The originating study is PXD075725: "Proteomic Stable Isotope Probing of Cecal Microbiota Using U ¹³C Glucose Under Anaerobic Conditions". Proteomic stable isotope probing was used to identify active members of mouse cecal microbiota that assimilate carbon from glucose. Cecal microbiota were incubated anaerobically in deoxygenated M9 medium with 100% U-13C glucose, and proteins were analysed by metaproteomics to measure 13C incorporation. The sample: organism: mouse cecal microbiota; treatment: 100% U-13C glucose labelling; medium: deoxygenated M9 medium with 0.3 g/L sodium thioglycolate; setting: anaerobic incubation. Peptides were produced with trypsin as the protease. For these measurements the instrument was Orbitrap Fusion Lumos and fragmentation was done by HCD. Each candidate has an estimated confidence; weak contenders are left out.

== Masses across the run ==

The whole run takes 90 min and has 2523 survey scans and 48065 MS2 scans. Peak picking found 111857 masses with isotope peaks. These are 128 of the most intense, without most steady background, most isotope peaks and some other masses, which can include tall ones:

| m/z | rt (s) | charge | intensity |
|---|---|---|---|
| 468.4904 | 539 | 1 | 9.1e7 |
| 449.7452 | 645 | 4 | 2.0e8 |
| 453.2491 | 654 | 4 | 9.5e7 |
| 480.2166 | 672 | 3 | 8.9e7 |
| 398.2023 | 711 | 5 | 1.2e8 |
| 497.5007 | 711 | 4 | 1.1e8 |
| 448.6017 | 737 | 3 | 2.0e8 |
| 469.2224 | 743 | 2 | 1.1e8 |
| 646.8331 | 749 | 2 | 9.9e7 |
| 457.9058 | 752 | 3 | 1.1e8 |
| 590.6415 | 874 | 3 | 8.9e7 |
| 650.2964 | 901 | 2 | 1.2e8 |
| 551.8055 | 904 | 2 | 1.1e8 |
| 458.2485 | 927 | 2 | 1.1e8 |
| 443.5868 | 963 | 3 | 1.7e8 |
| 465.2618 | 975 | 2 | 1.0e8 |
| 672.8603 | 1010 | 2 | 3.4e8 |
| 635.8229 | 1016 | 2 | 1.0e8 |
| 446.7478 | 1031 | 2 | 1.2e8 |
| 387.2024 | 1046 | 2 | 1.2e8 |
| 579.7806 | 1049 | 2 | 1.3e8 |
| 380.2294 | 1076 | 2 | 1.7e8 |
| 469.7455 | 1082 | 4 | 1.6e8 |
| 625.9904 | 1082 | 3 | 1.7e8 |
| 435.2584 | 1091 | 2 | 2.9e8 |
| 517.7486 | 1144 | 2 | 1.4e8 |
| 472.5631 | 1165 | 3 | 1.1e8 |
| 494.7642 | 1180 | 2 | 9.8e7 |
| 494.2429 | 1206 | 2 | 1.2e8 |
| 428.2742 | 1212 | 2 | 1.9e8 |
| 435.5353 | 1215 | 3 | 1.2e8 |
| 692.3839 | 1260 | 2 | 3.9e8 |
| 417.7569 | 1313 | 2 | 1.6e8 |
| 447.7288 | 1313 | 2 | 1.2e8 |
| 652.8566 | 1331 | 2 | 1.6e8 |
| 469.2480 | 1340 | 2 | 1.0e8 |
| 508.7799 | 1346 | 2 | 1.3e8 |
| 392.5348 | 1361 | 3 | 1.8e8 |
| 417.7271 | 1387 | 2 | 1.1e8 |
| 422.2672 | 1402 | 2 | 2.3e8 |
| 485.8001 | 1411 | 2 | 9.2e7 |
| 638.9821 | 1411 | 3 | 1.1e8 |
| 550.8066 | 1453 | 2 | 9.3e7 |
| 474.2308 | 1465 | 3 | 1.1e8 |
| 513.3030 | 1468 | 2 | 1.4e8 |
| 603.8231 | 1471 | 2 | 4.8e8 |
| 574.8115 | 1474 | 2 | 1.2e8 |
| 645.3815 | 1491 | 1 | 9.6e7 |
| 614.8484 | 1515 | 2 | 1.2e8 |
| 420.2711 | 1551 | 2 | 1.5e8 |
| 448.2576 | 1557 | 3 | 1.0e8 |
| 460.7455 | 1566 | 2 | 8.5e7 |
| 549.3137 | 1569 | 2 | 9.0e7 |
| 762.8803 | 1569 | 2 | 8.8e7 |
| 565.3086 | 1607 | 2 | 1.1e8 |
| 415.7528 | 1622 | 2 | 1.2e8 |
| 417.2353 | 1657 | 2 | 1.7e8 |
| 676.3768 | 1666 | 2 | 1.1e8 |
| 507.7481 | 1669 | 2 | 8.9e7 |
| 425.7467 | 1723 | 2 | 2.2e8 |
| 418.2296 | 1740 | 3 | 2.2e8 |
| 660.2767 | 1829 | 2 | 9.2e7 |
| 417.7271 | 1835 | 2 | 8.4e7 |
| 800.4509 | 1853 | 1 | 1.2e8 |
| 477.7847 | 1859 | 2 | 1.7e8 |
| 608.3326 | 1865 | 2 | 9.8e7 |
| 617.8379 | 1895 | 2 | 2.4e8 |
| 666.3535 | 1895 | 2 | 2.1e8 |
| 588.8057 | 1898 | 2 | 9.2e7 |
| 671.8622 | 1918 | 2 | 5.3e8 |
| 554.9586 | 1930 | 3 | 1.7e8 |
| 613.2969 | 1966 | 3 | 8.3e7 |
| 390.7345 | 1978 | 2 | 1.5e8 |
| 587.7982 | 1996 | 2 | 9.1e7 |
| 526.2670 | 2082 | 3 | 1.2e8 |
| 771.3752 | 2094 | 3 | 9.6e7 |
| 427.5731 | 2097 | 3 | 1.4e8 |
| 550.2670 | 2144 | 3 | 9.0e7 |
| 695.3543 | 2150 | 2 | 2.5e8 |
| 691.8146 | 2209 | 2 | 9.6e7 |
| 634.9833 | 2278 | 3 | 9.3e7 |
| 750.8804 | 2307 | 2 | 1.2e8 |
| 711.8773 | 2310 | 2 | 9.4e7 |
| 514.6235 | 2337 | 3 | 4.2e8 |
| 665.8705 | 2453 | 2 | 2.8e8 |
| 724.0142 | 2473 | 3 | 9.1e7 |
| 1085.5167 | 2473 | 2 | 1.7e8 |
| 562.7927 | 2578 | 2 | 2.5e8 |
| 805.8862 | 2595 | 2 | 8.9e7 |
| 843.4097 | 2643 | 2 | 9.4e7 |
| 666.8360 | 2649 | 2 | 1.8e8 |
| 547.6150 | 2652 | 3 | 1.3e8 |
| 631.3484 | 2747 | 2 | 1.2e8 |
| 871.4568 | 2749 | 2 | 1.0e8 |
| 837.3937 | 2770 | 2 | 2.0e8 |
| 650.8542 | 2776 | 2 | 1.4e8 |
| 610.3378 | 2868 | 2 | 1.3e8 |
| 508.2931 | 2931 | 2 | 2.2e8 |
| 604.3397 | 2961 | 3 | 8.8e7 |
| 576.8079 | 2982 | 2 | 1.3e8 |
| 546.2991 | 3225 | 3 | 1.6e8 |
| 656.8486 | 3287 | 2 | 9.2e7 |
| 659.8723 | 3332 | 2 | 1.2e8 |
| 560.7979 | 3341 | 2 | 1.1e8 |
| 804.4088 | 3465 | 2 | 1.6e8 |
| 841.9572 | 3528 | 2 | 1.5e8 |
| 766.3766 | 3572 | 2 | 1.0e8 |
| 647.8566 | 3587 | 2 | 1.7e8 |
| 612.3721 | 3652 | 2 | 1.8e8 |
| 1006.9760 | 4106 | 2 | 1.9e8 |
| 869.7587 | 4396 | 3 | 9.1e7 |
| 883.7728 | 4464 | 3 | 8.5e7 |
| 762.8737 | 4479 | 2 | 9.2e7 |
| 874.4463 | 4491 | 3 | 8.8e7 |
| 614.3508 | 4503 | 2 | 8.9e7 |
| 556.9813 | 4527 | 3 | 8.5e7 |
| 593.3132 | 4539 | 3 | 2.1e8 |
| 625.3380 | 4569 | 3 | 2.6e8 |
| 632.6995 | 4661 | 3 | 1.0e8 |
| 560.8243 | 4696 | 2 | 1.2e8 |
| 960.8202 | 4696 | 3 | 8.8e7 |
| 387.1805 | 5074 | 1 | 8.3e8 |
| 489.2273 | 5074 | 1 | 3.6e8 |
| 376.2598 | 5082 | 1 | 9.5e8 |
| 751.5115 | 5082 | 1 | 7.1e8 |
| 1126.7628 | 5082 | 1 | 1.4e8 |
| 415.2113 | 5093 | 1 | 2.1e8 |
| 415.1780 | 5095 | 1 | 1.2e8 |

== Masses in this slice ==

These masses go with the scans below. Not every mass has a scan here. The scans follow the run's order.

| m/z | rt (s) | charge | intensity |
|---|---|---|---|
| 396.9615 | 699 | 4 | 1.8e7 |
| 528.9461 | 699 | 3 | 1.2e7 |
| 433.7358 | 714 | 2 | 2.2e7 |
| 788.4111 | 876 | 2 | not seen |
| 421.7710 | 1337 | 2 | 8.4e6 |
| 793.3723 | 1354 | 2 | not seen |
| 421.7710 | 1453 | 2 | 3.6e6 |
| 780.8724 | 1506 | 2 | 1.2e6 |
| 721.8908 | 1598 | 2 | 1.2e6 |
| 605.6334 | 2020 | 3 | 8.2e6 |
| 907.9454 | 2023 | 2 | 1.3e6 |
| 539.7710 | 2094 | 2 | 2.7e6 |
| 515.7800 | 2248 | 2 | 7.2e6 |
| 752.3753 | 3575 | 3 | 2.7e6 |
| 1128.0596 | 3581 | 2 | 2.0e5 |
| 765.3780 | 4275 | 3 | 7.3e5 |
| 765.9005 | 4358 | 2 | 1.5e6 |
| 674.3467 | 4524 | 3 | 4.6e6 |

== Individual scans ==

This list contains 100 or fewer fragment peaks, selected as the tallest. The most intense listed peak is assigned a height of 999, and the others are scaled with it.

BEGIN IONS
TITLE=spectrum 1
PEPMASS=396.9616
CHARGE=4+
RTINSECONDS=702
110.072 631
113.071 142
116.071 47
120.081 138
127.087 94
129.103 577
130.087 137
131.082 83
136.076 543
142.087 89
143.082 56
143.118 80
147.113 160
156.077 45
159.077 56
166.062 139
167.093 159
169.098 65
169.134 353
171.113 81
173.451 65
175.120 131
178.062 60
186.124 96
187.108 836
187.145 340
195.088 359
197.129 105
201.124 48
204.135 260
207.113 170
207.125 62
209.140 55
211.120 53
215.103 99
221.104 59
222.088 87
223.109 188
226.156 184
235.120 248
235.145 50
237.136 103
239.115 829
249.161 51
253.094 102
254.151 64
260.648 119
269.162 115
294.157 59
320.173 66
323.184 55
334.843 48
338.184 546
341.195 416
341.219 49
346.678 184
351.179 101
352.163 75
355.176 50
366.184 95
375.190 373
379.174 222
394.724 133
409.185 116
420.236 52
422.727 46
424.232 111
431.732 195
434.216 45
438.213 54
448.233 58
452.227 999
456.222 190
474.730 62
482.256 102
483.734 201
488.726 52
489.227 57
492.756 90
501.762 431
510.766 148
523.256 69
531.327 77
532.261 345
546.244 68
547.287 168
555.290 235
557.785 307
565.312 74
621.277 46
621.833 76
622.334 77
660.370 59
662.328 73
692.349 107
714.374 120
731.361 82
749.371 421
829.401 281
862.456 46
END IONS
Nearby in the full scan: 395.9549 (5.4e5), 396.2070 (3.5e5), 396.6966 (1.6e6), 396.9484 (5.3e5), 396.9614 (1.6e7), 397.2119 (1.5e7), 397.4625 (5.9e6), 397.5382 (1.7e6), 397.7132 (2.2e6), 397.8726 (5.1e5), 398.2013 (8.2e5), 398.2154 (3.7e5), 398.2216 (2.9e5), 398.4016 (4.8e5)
Annotated peaks: 147.113 y1 +K | 204.135 y2 +G | 341.195 y3 +H | 456.222 y4 +D | 555.290 y5 +V | 692.349 y6 +H | 346.678 y6++ | 749.371 y7 +G | 375.190 y7++ | 862.456 y8 +I | 431.732 y8++ | 482.256 y9++ +T | 510.766 y10++ +G | 239.115 b2 +TH | 338.184 b3 +V | 452.227 b4 +N | 565.312 b5 +I | 622.334 b6 +G | 129.103 y1-H2O | 130.087 y1-NH3 | 186.124 y2-H2O | 187.108 y2-NH3 | 323.184 y3-H2O | 438.213 y4-H2O | 731.361 y7-H2O | 366.184 y7-H2O++ | 422.727 y8-H2O++ | 501.762 y10-H2O++ | 221.104 b2-H2O | 320.173 b3-H2O | 434.216 b4-H2O | 211.120 a2 | 424.232 a4 | 131.082 int(GT-CO) | 143.118 int(IG-CO) | 159.077 int(GT) | 167.093 int(GH-CO) | 171.113 int(IG) | 195.088 int(GH) | 209.140 int(HV-CO) | 215.103 int(VD) | 237.136 int(HV) | 253.094 int(DH) | 294.157 int(GHV) | 351.179 int(HVN) | 352.163 int(HVD) | 409.185 int(GHVD) | 110.072 imm(H)
Match: THVNIGTIGHVDHGK
Confidence: 0.99

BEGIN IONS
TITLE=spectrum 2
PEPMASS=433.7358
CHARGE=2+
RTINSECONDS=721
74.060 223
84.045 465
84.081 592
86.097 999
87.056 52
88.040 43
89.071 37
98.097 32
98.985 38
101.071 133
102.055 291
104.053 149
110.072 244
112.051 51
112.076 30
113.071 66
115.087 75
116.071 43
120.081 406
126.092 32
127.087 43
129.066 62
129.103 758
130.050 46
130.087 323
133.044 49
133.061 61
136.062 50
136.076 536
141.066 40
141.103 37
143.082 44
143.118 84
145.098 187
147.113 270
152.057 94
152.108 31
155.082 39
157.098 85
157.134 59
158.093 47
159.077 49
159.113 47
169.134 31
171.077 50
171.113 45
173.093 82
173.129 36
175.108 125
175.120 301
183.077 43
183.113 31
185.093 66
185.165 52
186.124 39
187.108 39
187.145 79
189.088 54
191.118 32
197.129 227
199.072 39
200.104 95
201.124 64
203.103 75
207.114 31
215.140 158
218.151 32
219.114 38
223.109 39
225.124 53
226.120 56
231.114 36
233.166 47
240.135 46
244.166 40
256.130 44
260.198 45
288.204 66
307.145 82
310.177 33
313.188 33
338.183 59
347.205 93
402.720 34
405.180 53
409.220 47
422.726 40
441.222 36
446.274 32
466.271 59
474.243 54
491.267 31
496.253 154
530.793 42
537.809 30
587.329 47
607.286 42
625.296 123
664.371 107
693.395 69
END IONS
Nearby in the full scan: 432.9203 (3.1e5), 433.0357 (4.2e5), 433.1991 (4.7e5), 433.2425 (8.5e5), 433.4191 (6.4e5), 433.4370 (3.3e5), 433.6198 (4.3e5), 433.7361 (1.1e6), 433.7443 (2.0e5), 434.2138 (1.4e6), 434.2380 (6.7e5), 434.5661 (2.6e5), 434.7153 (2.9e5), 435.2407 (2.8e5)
Annotated peaks: 147.113 y1 +K | 260.198 y2 +I | 664.371 y6 | 203.103 b2 +TT | 129.103 y1-H2O | 130.087 y1-NH3 | 185.093 b2-H2O | 74.060 a1 | 175.108 a2 | 405.180 int(SSVM) | 84.081 imm(K-NH3) | 86.097 imm(L/I) | 104.053 imm(M)
Match: TTSSVMIK
Confidence: 0.75

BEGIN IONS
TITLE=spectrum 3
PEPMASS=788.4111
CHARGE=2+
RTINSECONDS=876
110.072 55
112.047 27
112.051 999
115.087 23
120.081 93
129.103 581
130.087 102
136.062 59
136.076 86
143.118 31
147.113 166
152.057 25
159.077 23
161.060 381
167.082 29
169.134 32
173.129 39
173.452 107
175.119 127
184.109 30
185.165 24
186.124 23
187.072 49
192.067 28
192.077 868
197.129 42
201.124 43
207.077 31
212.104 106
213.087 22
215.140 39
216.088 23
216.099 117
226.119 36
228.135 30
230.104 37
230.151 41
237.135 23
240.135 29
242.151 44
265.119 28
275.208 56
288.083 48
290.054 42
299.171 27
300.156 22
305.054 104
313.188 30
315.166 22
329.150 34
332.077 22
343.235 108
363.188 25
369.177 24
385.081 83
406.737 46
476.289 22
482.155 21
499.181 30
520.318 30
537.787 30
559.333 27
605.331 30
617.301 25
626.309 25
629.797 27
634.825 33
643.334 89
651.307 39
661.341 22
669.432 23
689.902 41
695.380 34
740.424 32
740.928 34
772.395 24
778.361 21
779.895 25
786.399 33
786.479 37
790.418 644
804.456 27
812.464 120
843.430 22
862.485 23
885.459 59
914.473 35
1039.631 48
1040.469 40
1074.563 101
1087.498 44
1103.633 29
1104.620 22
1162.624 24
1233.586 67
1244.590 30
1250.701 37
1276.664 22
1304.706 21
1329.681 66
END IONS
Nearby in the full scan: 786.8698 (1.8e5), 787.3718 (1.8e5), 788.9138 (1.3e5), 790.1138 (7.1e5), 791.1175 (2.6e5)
Annotated peaks: none made
Match: unassigned

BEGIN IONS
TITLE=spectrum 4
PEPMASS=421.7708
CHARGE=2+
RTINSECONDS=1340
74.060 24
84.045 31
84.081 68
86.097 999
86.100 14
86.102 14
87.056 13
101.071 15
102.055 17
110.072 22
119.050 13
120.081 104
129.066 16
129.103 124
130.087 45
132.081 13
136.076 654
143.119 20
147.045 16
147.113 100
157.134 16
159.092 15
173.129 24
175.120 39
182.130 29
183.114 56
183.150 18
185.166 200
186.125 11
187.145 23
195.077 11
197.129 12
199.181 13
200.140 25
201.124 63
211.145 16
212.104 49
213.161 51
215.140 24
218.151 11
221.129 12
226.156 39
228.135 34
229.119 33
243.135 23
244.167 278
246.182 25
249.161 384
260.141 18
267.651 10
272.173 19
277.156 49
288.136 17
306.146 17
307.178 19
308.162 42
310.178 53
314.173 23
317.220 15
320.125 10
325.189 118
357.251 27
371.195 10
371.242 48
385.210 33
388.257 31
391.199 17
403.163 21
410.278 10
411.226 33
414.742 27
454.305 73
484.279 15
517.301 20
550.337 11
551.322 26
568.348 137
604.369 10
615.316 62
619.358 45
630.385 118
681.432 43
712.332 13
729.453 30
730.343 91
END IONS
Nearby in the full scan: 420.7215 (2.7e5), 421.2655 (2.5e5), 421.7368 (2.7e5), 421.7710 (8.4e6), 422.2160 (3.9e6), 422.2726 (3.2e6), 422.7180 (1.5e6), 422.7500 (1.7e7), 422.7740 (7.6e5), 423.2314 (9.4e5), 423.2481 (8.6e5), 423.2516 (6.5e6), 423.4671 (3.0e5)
Annotated peaks: 147.113 y1 +K | 218.151 y2 +A | 317.220 y3 +V | 388.257 y4 +A | 517.301 y5 +E | 630.385 y6 +L | 729.453 y7 +V | 213.161 b2 +LV | 129.103 y1-H2O | 130.087 y1-NH3 | 200.140 y2-H2O | 201.124 y2-NH3 | 185.166 a2 | 314.173 int(LEA) | 371.195 int(EAVA) | 84.045 imm(E-H2O) | 84.081 imm(K-NH3) | 86.097 imm(L/I) | 102.055 imm(E)
Match: LVLEAVAK
Confidence: 0.99
Likely also present: YINPLPK/2 at m/z 422.75, with 244.167 y2 | 277.156 b2 | 357.251 y3 | 391.199 b3 | 454.305 y4 | 568.348 y5 | 681.432 y6

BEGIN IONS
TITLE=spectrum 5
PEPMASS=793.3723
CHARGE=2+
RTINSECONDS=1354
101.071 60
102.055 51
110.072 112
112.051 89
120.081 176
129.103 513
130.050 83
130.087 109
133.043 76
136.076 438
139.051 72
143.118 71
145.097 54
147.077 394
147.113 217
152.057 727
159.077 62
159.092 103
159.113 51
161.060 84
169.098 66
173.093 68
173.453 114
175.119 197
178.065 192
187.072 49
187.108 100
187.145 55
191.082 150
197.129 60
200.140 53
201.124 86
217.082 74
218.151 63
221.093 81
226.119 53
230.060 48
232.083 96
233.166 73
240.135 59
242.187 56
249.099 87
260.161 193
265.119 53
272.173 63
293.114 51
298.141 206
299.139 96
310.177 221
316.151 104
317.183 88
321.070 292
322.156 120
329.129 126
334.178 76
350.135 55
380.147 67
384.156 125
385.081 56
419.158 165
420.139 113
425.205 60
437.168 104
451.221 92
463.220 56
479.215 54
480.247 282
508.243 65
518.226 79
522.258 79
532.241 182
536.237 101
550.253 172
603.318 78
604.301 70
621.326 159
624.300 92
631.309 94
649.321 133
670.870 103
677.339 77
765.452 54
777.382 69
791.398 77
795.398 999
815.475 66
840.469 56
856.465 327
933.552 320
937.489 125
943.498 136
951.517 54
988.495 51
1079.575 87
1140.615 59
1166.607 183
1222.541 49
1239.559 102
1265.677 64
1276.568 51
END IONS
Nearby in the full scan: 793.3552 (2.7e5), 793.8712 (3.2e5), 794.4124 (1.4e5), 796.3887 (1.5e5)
Annotated peaks: 147.113 y1 +K | 310.177 y2 +Y | 425.205 y3 +D | 765.452 y6 +IKV | 951.517 y8 +GE | 1079.575 y10 +GA | 1166.607 y11 +S | 1265.677 y12 +V | 321.070 b2 +C[Carbamidomethyl]C[Carbamidomethyl] | 420.139 b3 +V | 1276.568 b12 | 129.103 y1-H2O | 130.087 y1-NH3 | 133.043 a1 | 102.055 imm(E) | 136.076 imm(Y)
Match: C[Carbamidomethyl]C[Carbamidomethyl]VSGAGEIKVDYK
Confidence: 0.99

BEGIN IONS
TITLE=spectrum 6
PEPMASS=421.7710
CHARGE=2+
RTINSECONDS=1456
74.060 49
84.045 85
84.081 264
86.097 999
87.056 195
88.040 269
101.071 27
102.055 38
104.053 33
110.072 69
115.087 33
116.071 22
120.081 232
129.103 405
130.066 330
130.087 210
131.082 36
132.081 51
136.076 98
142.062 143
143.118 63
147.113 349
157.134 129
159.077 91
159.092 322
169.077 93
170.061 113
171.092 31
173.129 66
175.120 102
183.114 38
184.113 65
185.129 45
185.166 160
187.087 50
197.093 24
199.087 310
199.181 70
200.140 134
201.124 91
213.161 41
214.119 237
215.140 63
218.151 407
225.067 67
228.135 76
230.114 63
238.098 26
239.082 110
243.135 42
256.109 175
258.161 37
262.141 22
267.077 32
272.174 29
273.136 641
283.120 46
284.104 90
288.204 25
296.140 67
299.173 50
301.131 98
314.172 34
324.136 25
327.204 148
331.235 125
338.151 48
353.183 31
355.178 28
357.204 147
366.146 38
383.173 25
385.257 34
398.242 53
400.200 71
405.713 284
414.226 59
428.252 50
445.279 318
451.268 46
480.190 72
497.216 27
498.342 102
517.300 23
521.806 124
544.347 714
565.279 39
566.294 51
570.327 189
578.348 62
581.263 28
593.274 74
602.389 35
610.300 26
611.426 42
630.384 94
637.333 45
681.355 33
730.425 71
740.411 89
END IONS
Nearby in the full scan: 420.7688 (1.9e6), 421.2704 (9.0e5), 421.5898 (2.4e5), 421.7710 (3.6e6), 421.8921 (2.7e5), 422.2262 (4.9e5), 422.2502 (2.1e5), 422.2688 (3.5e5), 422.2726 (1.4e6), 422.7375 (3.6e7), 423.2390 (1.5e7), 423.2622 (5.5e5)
The same precursor as scan 4, but 2 min later. Shared peaks include that scan's b2, y1, y2, y5 and y6.
Annotated peaks: 147.113 y1 +K | 218.151 y2 +A | 517.300 y5 +EAV | 630.384 y6 +L | 213.161 b2 +LV | 129.103 y1-H2O | 130.087 y1-NH3 | 200.140 y2-H2O | 201.124 y2-NH3 | 185.166 a2 | 84.045 imm(E-H2O) | 84.081 imm(K-NH3) | 86.097 imm(L/I) | 102.055 imm(E)
Match: LVLEAVAK
Confidence: 0.85
Likely also present: NWVNIAK/2 at m/z 422.74, with 301.131 b2 | 331.235 y3 | 400.200 b3 | 445.279 y4 | 544.347 y5 | 730.425 y6

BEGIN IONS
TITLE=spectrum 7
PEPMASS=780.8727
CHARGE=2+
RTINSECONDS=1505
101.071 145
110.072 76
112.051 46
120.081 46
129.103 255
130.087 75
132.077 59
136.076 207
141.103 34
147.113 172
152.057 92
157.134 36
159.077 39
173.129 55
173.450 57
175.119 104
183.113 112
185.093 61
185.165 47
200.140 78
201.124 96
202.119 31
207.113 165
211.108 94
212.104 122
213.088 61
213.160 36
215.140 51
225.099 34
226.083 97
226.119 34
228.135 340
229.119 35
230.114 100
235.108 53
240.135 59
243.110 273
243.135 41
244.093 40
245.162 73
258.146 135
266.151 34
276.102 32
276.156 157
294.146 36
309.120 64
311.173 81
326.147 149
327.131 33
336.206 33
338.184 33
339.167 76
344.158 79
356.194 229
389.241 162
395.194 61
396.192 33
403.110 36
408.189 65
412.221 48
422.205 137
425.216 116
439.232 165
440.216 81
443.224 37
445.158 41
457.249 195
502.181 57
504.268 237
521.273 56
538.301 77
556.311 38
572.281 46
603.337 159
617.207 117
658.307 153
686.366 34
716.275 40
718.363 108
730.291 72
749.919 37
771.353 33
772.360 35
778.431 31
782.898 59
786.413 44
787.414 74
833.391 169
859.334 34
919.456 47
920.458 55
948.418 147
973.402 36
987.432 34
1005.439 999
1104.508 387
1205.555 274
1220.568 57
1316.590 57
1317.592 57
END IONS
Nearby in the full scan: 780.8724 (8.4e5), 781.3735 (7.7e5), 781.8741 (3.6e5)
Annotated peaks: 147.113 y1 +K | 276.156 y2 +E | 389.241 y3 +I | 504.268 y4 +D | 603.337 y5 +V | 718.363 y6 +D | 833.391 y7 +D | 948.418 y8 +D | 1005.439 y9 +G | 1104.508 y10 +V | 1205.555 y11 +T | 228.135 b2 +IN | 356.194 b3 +Q | 556.311 b5 +TV | 129.103 y1-H2O | 130.087 y1-NH3 | 258.146 y2-H2O | 987.432 y9-H2O | 1316.590 y12-NH3 | 658.307 y12-H2O++ | 211.108 b2-NH3 | 338.184 b3-H2O | 339.167 b3-NH3 | 439.232 b4-H2O | 440.216 b4-NH3 | 538.301 b5-H2O | 200.140 a2 | 772.360 parent-NH3++ | 173.129 int(TV-CO) | 183.113 int(TV-H2O) | 201.124 int(TV) | 202.119 int(QT-CO) | 212.104 int(QT-H2O) | 215.140 int(IE-CO) | 229.119 int(DI) | 230.114 int(QT) | 243.110 int(NQ) | 243.135 int(IE) | 326.147 int(NQT-H2O) | 344.158 int(NQT) | 403.110 int(GDDD) | 443.224 int(NQTV) | 445.158 int(DDDV) | 101.071 imm(Q) | 1317.592 y12-NH3 13C
Match: INQTVGDDDVDIEK
Confidence: 0.99

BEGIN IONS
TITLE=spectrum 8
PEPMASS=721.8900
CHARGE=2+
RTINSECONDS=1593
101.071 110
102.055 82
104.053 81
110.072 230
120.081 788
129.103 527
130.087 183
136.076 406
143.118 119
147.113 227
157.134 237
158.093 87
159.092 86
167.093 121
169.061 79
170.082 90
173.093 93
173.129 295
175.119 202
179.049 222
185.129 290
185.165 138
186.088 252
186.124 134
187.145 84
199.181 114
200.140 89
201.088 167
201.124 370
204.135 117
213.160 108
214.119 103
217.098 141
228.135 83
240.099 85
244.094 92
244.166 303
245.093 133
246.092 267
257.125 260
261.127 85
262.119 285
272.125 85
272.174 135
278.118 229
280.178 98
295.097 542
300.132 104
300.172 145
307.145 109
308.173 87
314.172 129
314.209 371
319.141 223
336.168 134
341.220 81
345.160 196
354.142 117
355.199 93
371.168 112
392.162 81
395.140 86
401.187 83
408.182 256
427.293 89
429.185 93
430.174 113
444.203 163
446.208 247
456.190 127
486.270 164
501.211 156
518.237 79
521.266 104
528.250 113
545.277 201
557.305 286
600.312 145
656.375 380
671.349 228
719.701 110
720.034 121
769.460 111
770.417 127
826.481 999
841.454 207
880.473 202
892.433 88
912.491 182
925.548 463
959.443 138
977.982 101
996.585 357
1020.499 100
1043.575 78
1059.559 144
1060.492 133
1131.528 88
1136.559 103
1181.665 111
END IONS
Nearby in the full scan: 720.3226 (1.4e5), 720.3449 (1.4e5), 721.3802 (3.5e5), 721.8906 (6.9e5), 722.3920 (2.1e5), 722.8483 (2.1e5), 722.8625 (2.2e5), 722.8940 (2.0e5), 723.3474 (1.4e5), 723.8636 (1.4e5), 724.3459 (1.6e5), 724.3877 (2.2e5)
Annotated peaks: 147.113 y1 +K | 244.166 y2 +P | 486.270 y4 +NQ | 557.305 y5 +A | 656.375 y6 +V | 769.460 y7 +I | 826.481 y8 +G | 925.548 y9 +V | 996.585 y10 +A | 1181.665 y12 +GQ | 262.119 b2 +FN | 319.141 b3 +G | 518.237 b5 +QA | 129.103 y1-H2O | 130.087 y1-NH3 | 355.199 y3-NH3 | 245.093 b2-NH3 | 429.185 b4-H2O | 430.174 b4-NH3 | 501.211 b5-NH3 | 228.135 int(AVG) | 257.125 int(GQA) | 300.132 int(NGQ) | 341.220 int(AVGI) | 371.168 int(NGQA) | 101.071 imm(Q) | 120.081 imm(F)
Match: FNGQAVGIVANQPK
Confidence: 0.99

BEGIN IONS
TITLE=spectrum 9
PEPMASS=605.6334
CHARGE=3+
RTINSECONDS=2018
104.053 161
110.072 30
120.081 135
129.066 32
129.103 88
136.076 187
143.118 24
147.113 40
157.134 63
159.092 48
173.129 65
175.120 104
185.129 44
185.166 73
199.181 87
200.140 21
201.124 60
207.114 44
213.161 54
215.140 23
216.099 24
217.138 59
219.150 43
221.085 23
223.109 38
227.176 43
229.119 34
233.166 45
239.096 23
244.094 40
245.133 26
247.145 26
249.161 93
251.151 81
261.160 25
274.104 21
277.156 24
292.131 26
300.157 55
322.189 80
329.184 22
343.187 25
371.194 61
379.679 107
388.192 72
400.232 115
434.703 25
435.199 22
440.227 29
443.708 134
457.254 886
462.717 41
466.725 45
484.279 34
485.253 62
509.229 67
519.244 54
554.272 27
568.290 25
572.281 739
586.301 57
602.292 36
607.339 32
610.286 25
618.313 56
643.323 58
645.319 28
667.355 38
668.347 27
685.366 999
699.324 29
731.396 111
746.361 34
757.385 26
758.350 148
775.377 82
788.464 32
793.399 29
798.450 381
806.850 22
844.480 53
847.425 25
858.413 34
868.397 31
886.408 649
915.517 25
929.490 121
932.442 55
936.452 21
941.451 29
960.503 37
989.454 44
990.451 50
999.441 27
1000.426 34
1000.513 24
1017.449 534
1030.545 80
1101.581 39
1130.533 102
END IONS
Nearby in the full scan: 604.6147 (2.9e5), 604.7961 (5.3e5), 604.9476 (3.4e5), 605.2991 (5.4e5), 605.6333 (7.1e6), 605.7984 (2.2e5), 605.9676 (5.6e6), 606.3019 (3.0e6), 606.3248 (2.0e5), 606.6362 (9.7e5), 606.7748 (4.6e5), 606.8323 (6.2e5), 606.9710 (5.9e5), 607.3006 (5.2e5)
Annotated peaks: 175.120 y1 +R | 400.232 y3 +PQ | 457.254 y4 +G | 572.281 y5 +D | 685.366 y6 +L | 343.187 y6++ | 798.450 y7 +I | 929.490 y8 +M | 251.151 b2 +IH | 322.189 b3 +A | 485.253 b4 +Y | 586.301 b5 +T | 643.323 b6 +G | 758.350 b7 +D | 379.679 b7++ | 886.408 b8 +Q | 443.708 b8++ | 1017.449 b9 +M | 509.229 b9++ | 1130.533 b10 +I | 440.227 y4-NH3 | 554.272 y5-H2O | 667.355 y6-H2O | 568.290 b5-H2O | 868.397 b8-H2O | 434.703 b8-H2O++ | 435.199 b8-NH3++ | 999.441 b9-H2O | 1000.426 b9-NH3 | 858.413 a8 | 989.454 a9 | 199.181 int(IL-CO) | 201.124 int(LD-CO) | 216.099 int(DQ-CO) | 217.138 int(MI-CO) | 227.176 int(IL) | 229.119 int(LD) | 244.094 int(DQ) | 245.133 int(MI) | 274.104 int(TGD) | 104.053 imm(M) | 110.072 imm(H) | 136.076 imm(Y) | 990.451 a9 13C
Match: IHAYTGDQMILDGPQR
Confidence: 0.99

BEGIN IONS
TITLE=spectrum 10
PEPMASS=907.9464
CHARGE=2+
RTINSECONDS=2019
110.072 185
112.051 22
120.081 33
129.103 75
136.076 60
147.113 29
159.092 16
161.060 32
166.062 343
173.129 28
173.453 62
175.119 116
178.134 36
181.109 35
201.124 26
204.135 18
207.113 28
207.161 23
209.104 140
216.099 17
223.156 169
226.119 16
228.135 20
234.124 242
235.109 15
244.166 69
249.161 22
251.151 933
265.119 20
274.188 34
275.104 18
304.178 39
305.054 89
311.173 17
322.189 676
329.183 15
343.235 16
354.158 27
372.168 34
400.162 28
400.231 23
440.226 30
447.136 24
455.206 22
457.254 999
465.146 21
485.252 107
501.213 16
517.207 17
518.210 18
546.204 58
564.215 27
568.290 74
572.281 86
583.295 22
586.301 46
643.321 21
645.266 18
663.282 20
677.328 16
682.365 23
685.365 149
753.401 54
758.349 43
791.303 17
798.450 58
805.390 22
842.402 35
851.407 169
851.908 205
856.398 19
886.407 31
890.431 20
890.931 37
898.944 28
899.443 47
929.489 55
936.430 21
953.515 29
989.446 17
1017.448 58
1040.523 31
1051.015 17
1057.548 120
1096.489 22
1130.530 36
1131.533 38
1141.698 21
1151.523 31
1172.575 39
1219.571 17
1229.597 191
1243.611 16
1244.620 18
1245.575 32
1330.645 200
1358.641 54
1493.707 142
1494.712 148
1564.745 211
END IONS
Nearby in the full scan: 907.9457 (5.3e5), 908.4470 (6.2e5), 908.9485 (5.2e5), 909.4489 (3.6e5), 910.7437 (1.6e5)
The same neutral mass as scan 9, in a different charge state and at about the same time. The peaks in common include scan 9's b10, y1, y3, y4, y5, y6, y7 and y8.
Annotated peaks: 175.119 y1 +R | 400.231 y3 +PQ | 457.254 y4 +G | 572.281 y5 +D | 685.365 y6 +L | 798.450 y7 +I | 929.489 y8 +M | 1057.548 y9 +Q | 1172.575 y10 +D | 1229.597 y11 +G | 1330.645 y12 +T | 1493.707 y13 +Y | 1564.745 y14 +A | 851.407 y15++ +H | 251.151 b2 +IH | 322.189 b3 +A | 485.252 b4 +Y | 586.301 b5 +T | 643.321 b6 +G | 758.349 b7 +D | 886.407 b8 +Q | 1017.448 b9 +M | 1130.530 b10 +I | 1243.611 b11 +L | 1358.641 b12 +D | 440.226 y4-NH3 | 1040.523 y9-NH3 | 842.402 y15-H2O++ | 304.178 b3-H2O | 568.290 b5-H2O | 1494.712 b14-H2O | 223.156 a2 | 898.944 parent-H2O++ | 899.443 parent-NH3++ | 181.109 int(HA-CO) | 207.113 int(AY-CO) | 209.104 int(HA) | 226.119 int(PQ) | 235.109 int(AY) | 265.119 int(YT) | 372.168 int(HAY) | 110.072 imm(H) | 136.076 imm(Y) | 851.908 y15++ 13C | 1131.533 b10 13C | 1244.620 b11 13C
Match: IHAYTGDQMILDGPQR
Confidence: 0.99

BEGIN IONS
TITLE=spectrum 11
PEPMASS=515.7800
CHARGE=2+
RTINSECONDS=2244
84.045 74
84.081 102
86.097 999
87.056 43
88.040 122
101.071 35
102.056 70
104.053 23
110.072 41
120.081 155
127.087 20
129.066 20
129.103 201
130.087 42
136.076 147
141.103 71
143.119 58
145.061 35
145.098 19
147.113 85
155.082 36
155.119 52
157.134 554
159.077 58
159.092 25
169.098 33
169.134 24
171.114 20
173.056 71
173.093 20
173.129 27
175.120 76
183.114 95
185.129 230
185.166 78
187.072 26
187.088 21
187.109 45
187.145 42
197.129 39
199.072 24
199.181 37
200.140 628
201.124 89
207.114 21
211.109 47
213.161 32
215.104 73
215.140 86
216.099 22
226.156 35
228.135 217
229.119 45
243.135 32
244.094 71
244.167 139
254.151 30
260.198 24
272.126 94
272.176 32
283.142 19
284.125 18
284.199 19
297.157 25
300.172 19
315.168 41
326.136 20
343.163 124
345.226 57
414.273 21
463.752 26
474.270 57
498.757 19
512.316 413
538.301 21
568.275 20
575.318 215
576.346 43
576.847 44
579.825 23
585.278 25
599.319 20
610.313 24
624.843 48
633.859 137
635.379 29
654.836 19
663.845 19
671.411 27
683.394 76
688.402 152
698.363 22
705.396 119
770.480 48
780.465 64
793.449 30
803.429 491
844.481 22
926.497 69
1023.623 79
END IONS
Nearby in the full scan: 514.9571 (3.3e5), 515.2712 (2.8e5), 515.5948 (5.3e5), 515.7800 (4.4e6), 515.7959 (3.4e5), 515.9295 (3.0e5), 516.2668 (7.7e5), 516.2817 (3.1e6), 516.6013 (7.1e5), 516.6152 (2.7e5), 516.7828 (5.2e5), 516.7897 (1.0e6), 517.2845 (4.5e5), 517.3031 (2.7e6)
Annotated peaks: 175.120 y1 +R | 345.226 y3 +GL | 474.270 y4 +E | 575.318 y5 +T | 688.402 y6 +I | 803.429 y7 +D | 228.135 b2 +NL | 343.163 b3 +D | 211.109 b2-NH3 | 326.136 b3-NH3 | 87.056 a1 | 200.140 a2 | 315.168 a3 | 84.045 imm(E-H2O) | 86.097 imm(L/I) | 88.040 imm(D) | 102.056 imm(E)
Match: NLDITEGLR
Confidence: 0.90

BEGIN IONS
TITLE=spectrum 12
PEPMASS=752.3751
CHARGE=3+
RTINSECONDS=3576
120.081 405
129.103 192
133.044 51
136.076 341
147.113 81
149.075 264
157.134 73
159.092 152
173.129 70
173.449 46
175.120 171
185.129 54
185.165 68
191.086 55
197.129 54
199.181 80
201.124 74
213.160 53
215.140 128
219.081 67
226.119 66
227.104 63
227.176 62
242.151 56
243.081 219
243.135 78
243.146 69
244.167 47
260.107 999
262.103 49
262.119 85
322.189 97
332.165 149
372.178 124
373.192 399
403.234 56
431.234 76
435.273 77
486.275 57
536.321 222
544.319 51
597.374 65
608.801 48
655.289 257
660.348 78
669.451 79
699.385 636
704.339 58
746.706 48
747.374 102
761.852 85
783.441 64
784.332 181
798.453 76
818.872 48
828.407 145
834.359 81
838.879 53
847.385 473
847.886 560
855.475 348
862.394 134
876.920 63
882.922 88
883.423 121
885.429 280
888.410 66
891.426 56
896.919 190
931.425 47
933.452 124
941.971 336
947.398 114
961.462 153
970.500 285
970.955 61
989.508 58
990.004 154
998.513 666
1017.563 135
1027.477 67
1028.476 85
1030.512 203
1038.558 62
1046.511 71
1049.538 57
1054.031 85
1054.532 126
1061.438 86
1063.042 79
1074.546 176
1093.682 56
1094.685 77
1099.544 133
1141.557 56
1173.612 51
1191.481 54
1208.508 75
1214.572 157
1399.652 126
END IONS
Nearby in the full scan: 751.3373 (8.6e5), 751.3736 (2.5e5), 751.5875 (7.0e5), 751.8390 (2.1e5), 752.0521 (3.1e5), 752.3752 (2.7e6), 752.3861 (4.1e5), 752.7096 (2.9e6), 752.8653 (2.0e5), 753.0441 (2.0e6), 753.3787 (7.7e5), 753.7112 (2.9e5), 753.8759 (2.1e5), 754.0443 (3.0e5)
Annotated peaks: 175.120 y1 +R | 322.189 y2 +F | 435.273 y3 +L | 536.321 y4 +T | 699.385 y5 +Y | 798.453 y6 +V | 855.475 y7 +G | 970.500 y8 +D | 1099.544 y9 +E | 1214.572 y10 +D | 1399.652 y12 +GQ | 828.407 y14++ +KQ | 885.429 y15++ +N | 941.971 y16++ +L | 998.513 y17++ +L | 260.107 b2 +MQ | 373.192 b3 +L | 486.275 b4 +L | 876.920 y15-NH3++ | 933.452 y16-NH3++ | 989.508 y17-H2O++ | 990.004 y17-NH3++ | 1054.031 y18-NH3++ | 243.081 b2-NH3 | 746.706 parent-NH3+++ | 197.129 int(TL-H2O) | 199.181 int(LL-CO) | 215.140 int(TL) | 227.176 int(LL) | 242.151 int(QL) | 243.146 int(NK) | 120.081 imm(F) | 136.076 imm(Y) | 1054.532 y18-NH3++ 13C
Match: MQLLNKQGQDEDGVYTLFR
Confidence: 0.99
Likely also present: RLLIGDDEHGWDDNGVFNYEGGC[Carbamidomethyl]YAK/4 at m/z 750.84, with 147.113 y1 | 655.289 y6 | 783.441 b7 | 784.332 y7 | 947.398 y8 | 1049.538 b9 | 1061.438 y9 | 1208.508 y10

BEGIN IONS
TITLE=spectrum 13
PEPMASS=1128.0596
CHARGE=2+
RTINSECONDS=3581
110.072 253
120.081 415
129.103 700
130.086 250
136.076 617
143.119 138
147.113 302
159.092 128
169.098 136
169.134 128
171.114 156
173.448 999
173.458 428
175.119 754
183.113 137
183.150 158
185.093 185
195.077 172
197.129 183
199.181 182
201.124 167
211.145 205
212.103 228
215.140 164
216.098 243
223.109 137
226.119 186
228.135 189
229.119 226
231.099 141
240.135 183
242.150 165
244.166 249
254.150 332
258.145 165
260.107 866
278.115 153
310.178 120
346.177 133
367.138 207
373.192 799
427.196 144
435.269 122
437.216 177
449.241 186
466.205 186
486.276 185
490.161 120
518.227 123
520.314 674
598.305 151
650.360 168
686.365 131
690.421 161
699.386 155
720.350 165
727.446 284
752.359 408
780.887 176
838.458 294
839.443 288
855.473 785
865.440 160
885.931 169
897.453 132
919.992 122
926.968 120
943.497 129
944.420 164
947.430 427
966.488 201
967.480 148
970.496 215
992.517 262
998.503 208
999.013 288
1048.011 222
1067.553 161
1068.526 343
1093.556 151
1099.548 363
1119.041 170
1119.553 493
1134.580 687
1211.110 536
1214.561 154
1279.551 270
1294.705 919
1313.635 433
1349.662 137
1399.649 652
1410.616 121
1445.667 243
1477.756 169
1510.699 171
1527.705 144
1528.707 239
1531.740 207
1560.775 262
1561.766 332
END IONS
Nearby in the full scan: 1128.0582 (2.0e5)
Same neutral mass as scan 12, in a different charge state and at about the same time. Shared peaks include scan 12's y3, y5, y7, y8, y9, y10, y12 and y17++.
Annotated peaks: 175.119 y1 +R | 435.269 y3 +LF | 699.386 y5 +YT | 855.473 y7 +GV | 970.496 y8 +D | 1099.548 y9 +E | 1214.561 y10 +D | 1399.649 y12 +GQ | 1527.705 y13 +Q | 998.503 y17++ | 260.107 b2 +MQ | 373.192 b3 +L | 486.276 b4 +L | 967.480 b17++ | 1510.699 y13-NH3 | 838.458 b7-H2O | 839.443 b7-NH3 | 1119.041 parent-H2O++ | 1119.553 parent-NH3++ | 120.081 imm(F) | 136.076 imm(Y) | 999.013 y17++ 13C | 1528.707 y13 13C
Match: MQLLNKQGQDEDGVYTLFR
Confidence: 0.99

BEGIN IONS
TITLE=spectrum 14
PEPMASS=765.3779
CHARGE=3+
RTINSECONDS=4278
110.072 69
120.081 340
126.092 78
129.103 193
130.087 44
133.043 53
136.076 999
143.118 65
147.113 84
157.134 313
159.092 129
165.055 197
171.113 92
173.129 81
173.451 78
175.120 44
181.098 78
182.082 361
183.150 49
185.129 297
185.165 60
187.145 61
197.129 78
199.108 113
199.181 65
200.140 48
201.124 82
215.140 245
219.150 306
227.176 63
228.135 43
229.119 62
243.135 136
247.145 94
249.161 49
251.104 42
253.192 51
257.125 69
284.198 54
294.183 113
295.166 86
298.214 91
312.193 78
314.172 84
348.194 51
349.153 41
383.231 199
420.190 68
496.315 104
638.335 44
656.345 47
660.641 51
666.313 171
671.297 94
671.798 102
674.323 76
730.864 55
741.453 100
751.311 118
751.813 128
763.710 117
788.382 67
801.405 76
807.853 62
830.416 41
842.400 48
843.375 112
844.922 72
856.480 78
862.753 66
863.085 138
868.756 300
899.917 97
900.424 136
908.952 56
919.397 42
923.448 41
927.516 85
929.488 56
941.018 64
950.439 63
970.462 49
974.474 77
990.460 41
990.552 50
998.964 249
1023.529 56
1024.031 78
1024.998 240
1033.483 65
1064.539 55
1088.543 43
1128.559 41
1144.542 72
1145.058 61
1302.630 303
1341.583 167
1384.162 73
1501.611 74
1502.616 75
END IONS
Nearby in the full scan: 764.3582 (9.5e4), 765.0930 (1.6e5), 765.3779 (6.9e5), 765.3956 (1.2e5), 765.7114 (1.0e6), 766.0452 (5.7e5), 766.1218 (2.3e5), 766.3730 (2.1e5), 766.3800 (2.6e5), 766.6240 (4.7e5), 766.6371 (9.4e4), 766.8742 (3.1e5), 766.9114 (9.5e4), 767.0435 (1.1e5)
Annotated peaks: 257.125 y2 +HT | 420.190 y3 +Y | 842.400 y6 +WHV | 970.462 y8 +GA | 1341.583 y11 +PNC[Carbamidomethyl] | 671.297 y11++ | 1501.611 y12 +C[Carbamidomethyl] | 751.311 y12++ | 807.853 y13++ +I | 843.375 y14++ +A | 899.917 y15++ +L | 950.439 y16++ +T | 998.964 y17++ +P | 666.313 y17+++ | 185.129 b2 +AL | 298.214 b3 +I | 496.315 b5 +PT | 990.460 y17-NH3++ | 157.134 a2 | 294.183 int(IPT-H2O) | 312.193 int(IPT) | 383.231 int(PTLA) | 656.345 int(PTLAIC[Carbamidomethyl]) | 110.072 imm(H) | 133.043 imm(C(cam)) | 136.076 imm(Y) | 159.092 imm(W) | 671.798 y11++ 13C | 751.813 y12++ 13C | 900.424 y15++ 13C | 1502.616 y12 13C
Match: ALIPTLAIC[Carbamidomethyl]PNC[Carbamidomethyl]GAWHVYHT
Confidence: 0.99

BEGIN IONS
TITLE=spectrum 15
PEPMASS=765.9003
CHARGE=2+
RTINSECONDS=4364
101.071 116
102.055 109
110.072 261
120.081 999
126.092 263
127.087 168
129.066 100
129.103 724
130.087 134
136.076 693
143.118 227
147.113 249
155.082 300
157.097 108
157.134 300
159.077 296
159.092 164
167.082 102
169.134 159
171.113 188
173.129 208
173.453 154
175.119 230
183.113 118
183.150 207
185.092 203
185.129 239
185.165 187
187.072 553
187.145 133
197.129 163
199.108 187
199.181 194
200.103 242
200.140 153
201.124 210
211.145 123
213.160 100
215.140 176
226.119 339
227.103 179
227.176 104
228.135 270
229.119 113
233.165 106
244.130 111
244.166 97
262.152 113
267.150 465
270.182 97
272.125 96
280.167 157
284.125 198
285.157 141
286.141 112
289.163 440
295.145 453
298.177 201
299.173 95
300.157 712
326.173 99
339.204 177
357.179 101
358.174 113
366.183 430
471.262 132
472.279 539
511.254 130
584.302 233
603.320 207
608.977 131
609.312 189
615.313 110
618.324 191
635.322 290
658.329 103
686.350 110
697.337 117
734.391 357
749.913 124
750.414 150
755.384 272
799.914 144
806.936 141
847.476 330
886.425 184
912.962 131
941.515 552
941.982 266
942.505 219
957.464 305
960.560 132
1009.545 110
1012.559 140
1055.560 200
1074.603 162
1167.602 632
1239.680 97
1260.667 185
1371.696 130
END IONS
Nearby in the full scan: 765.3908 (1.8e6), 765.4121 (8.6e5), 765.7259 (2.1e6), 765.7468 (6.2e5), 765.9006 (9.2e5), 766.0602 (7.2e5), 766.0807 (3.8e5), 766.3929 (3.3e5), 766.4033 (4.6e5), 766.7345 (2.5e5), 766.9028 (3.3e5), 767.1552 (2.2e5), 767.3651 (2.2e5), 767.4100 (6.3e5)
Annotated peaks: 175.119 y1 +R | 262.152 y2 +S | 635.322 y5 +MLE | 734.391 y6 +V | 847.476 y7 +L | 960.560 y8 +L | 1074.603 y9 +N | 1260.667 y11 +GE | 129.066 b2 +AG | 200.103 b3 +A | 101.071 a2 | 102.055 imm(E)
Match: AGAAGENLLVMLESR
Confidence: 0.90

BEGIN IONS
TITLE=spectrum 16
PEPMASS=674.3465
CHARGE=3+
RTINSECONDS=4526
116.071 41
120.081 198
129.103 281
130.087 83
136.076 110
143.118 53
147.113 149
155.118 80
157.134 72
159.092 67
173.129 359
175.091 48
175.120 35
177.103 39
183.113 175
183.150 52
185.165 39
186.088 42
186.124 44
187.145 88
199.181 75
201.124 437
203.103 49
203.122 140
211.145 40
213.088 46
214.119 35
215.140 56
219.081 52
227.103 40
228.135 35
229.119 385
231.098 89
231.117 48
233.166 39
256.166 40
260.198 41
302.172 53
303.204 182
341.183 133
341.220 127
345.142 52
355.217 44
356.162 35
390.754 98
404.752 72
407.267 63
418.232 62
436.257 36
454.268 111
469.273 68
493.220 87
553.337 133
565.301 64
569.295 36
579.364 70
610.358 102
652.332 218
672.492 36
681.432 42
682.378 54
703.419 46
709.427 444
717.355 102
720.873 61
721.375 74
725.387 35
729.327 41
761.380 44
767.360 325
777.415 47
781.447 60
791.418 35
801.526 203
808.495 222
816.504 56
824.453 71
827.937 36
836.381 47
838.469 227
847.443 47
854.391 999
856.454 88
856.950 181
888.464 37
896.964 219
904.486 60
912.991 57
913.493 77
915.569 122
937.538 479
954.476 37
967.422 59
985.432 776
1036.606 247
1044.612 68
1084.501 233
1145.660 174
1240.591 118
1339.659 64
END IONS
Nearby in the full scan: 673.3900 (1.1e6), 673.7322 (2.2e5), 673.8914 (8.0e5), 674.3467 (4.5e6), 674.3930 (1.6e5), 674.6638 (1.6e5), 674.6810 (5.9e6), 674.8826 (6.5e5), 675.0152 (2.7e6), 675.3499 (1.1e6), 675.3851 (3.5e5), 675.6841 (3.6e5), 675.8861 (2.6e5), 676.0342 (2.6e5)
Annotated peaks: 147.113 y1 +K | 303.204 y3 +GV | 418.232 y4 +D | 565.301 y5 +F | 652.332 y6 +S | 767.360 y7 +D | 854.391 y8 +S | 985.432 y9 +M | 493.220 y9++ | 1084.501 y10 +V | 1240.591 y12 +GV | 1339.659 y13 +V | 896.964 y17++ | 954.476 y18++ +D | 229.119 b2 +LD | 569.295 b5 +PDK | 682.378 b6 +I | 781.447 b7 +V | 838.469 b8 +G | 937.538 b9 +V | 469.273 b9++ | 1036.606 b10 +V | 129.103 y1-H2O | 130.087 y1-NH3 | 836.381 y8-H2O | 967.422 y9-H2O | 201.124 a2 | 203.122 int(VM-CO) | 213.088 int(DP) | 219.081 int(MS) | 231.117 int(VM) | 256.166 int(VGV) | 341.183 int(PDK) | 454.268 int(PDKI) | 553.337 int(PDKIV) | 610.358 int(PDKIVG) | 120.081 imm(F)
Match: LDPDKIVGVVMSDSFDGVK
Confidence: 0.99
Likely also present: SITENPLAIFIK/2 at m/z 673.39, with 260.198 y2 | 302.172 b3 | 407.267 y3 | 801.526 y7 | 915.569 y8 | 1044.612 y9 | 1145.660 y10

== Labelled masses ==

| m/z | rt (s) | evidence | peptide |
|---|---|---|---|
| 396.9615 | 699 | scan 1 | THVNIGTIGHVDHGK |
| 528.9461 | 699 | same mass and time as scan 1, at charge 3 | THVNIGTIGHVDHGK |
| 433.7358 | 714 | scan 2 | TTSSVMIK (uncertain) |
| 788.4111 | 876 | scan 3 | unlabelled |
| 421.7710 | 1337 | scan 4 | LVLEAVAK |
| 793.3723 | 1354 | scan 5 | C[Carbamidomethyl]C[Carbamidomethyl]VSGAGEIKVDYK |
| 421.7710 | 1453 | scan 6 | LVLEAVAK |
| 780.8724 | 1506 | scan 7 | INQTVGDDDVDIEK |
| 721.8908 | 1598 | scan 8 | FNGQAVGIVANQPK |
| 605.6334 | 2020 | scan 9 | IHAYTGDQMILDGPQR |
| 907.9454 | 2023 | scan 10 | IHAYTGDQMILDGPQR |
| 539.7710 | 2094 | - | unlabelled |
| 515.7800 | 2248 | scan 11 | NLDITEGLR |
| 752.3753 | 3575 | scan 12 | MQLLNKQGQDEDGVYTLFR |
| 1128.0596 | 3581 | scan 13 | MQLLNKQGQDEDGVYTLFR |
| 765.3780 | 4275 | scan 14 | ALIPTLAIC[Carbamidomethyl]PNC[Carbamidomethyl]GAWHVYHT |
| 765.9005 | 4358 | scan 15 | AGAAGENLLVMLESR |
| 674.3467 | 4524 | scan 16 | LDPDKIVGVVMSDSFDGVK |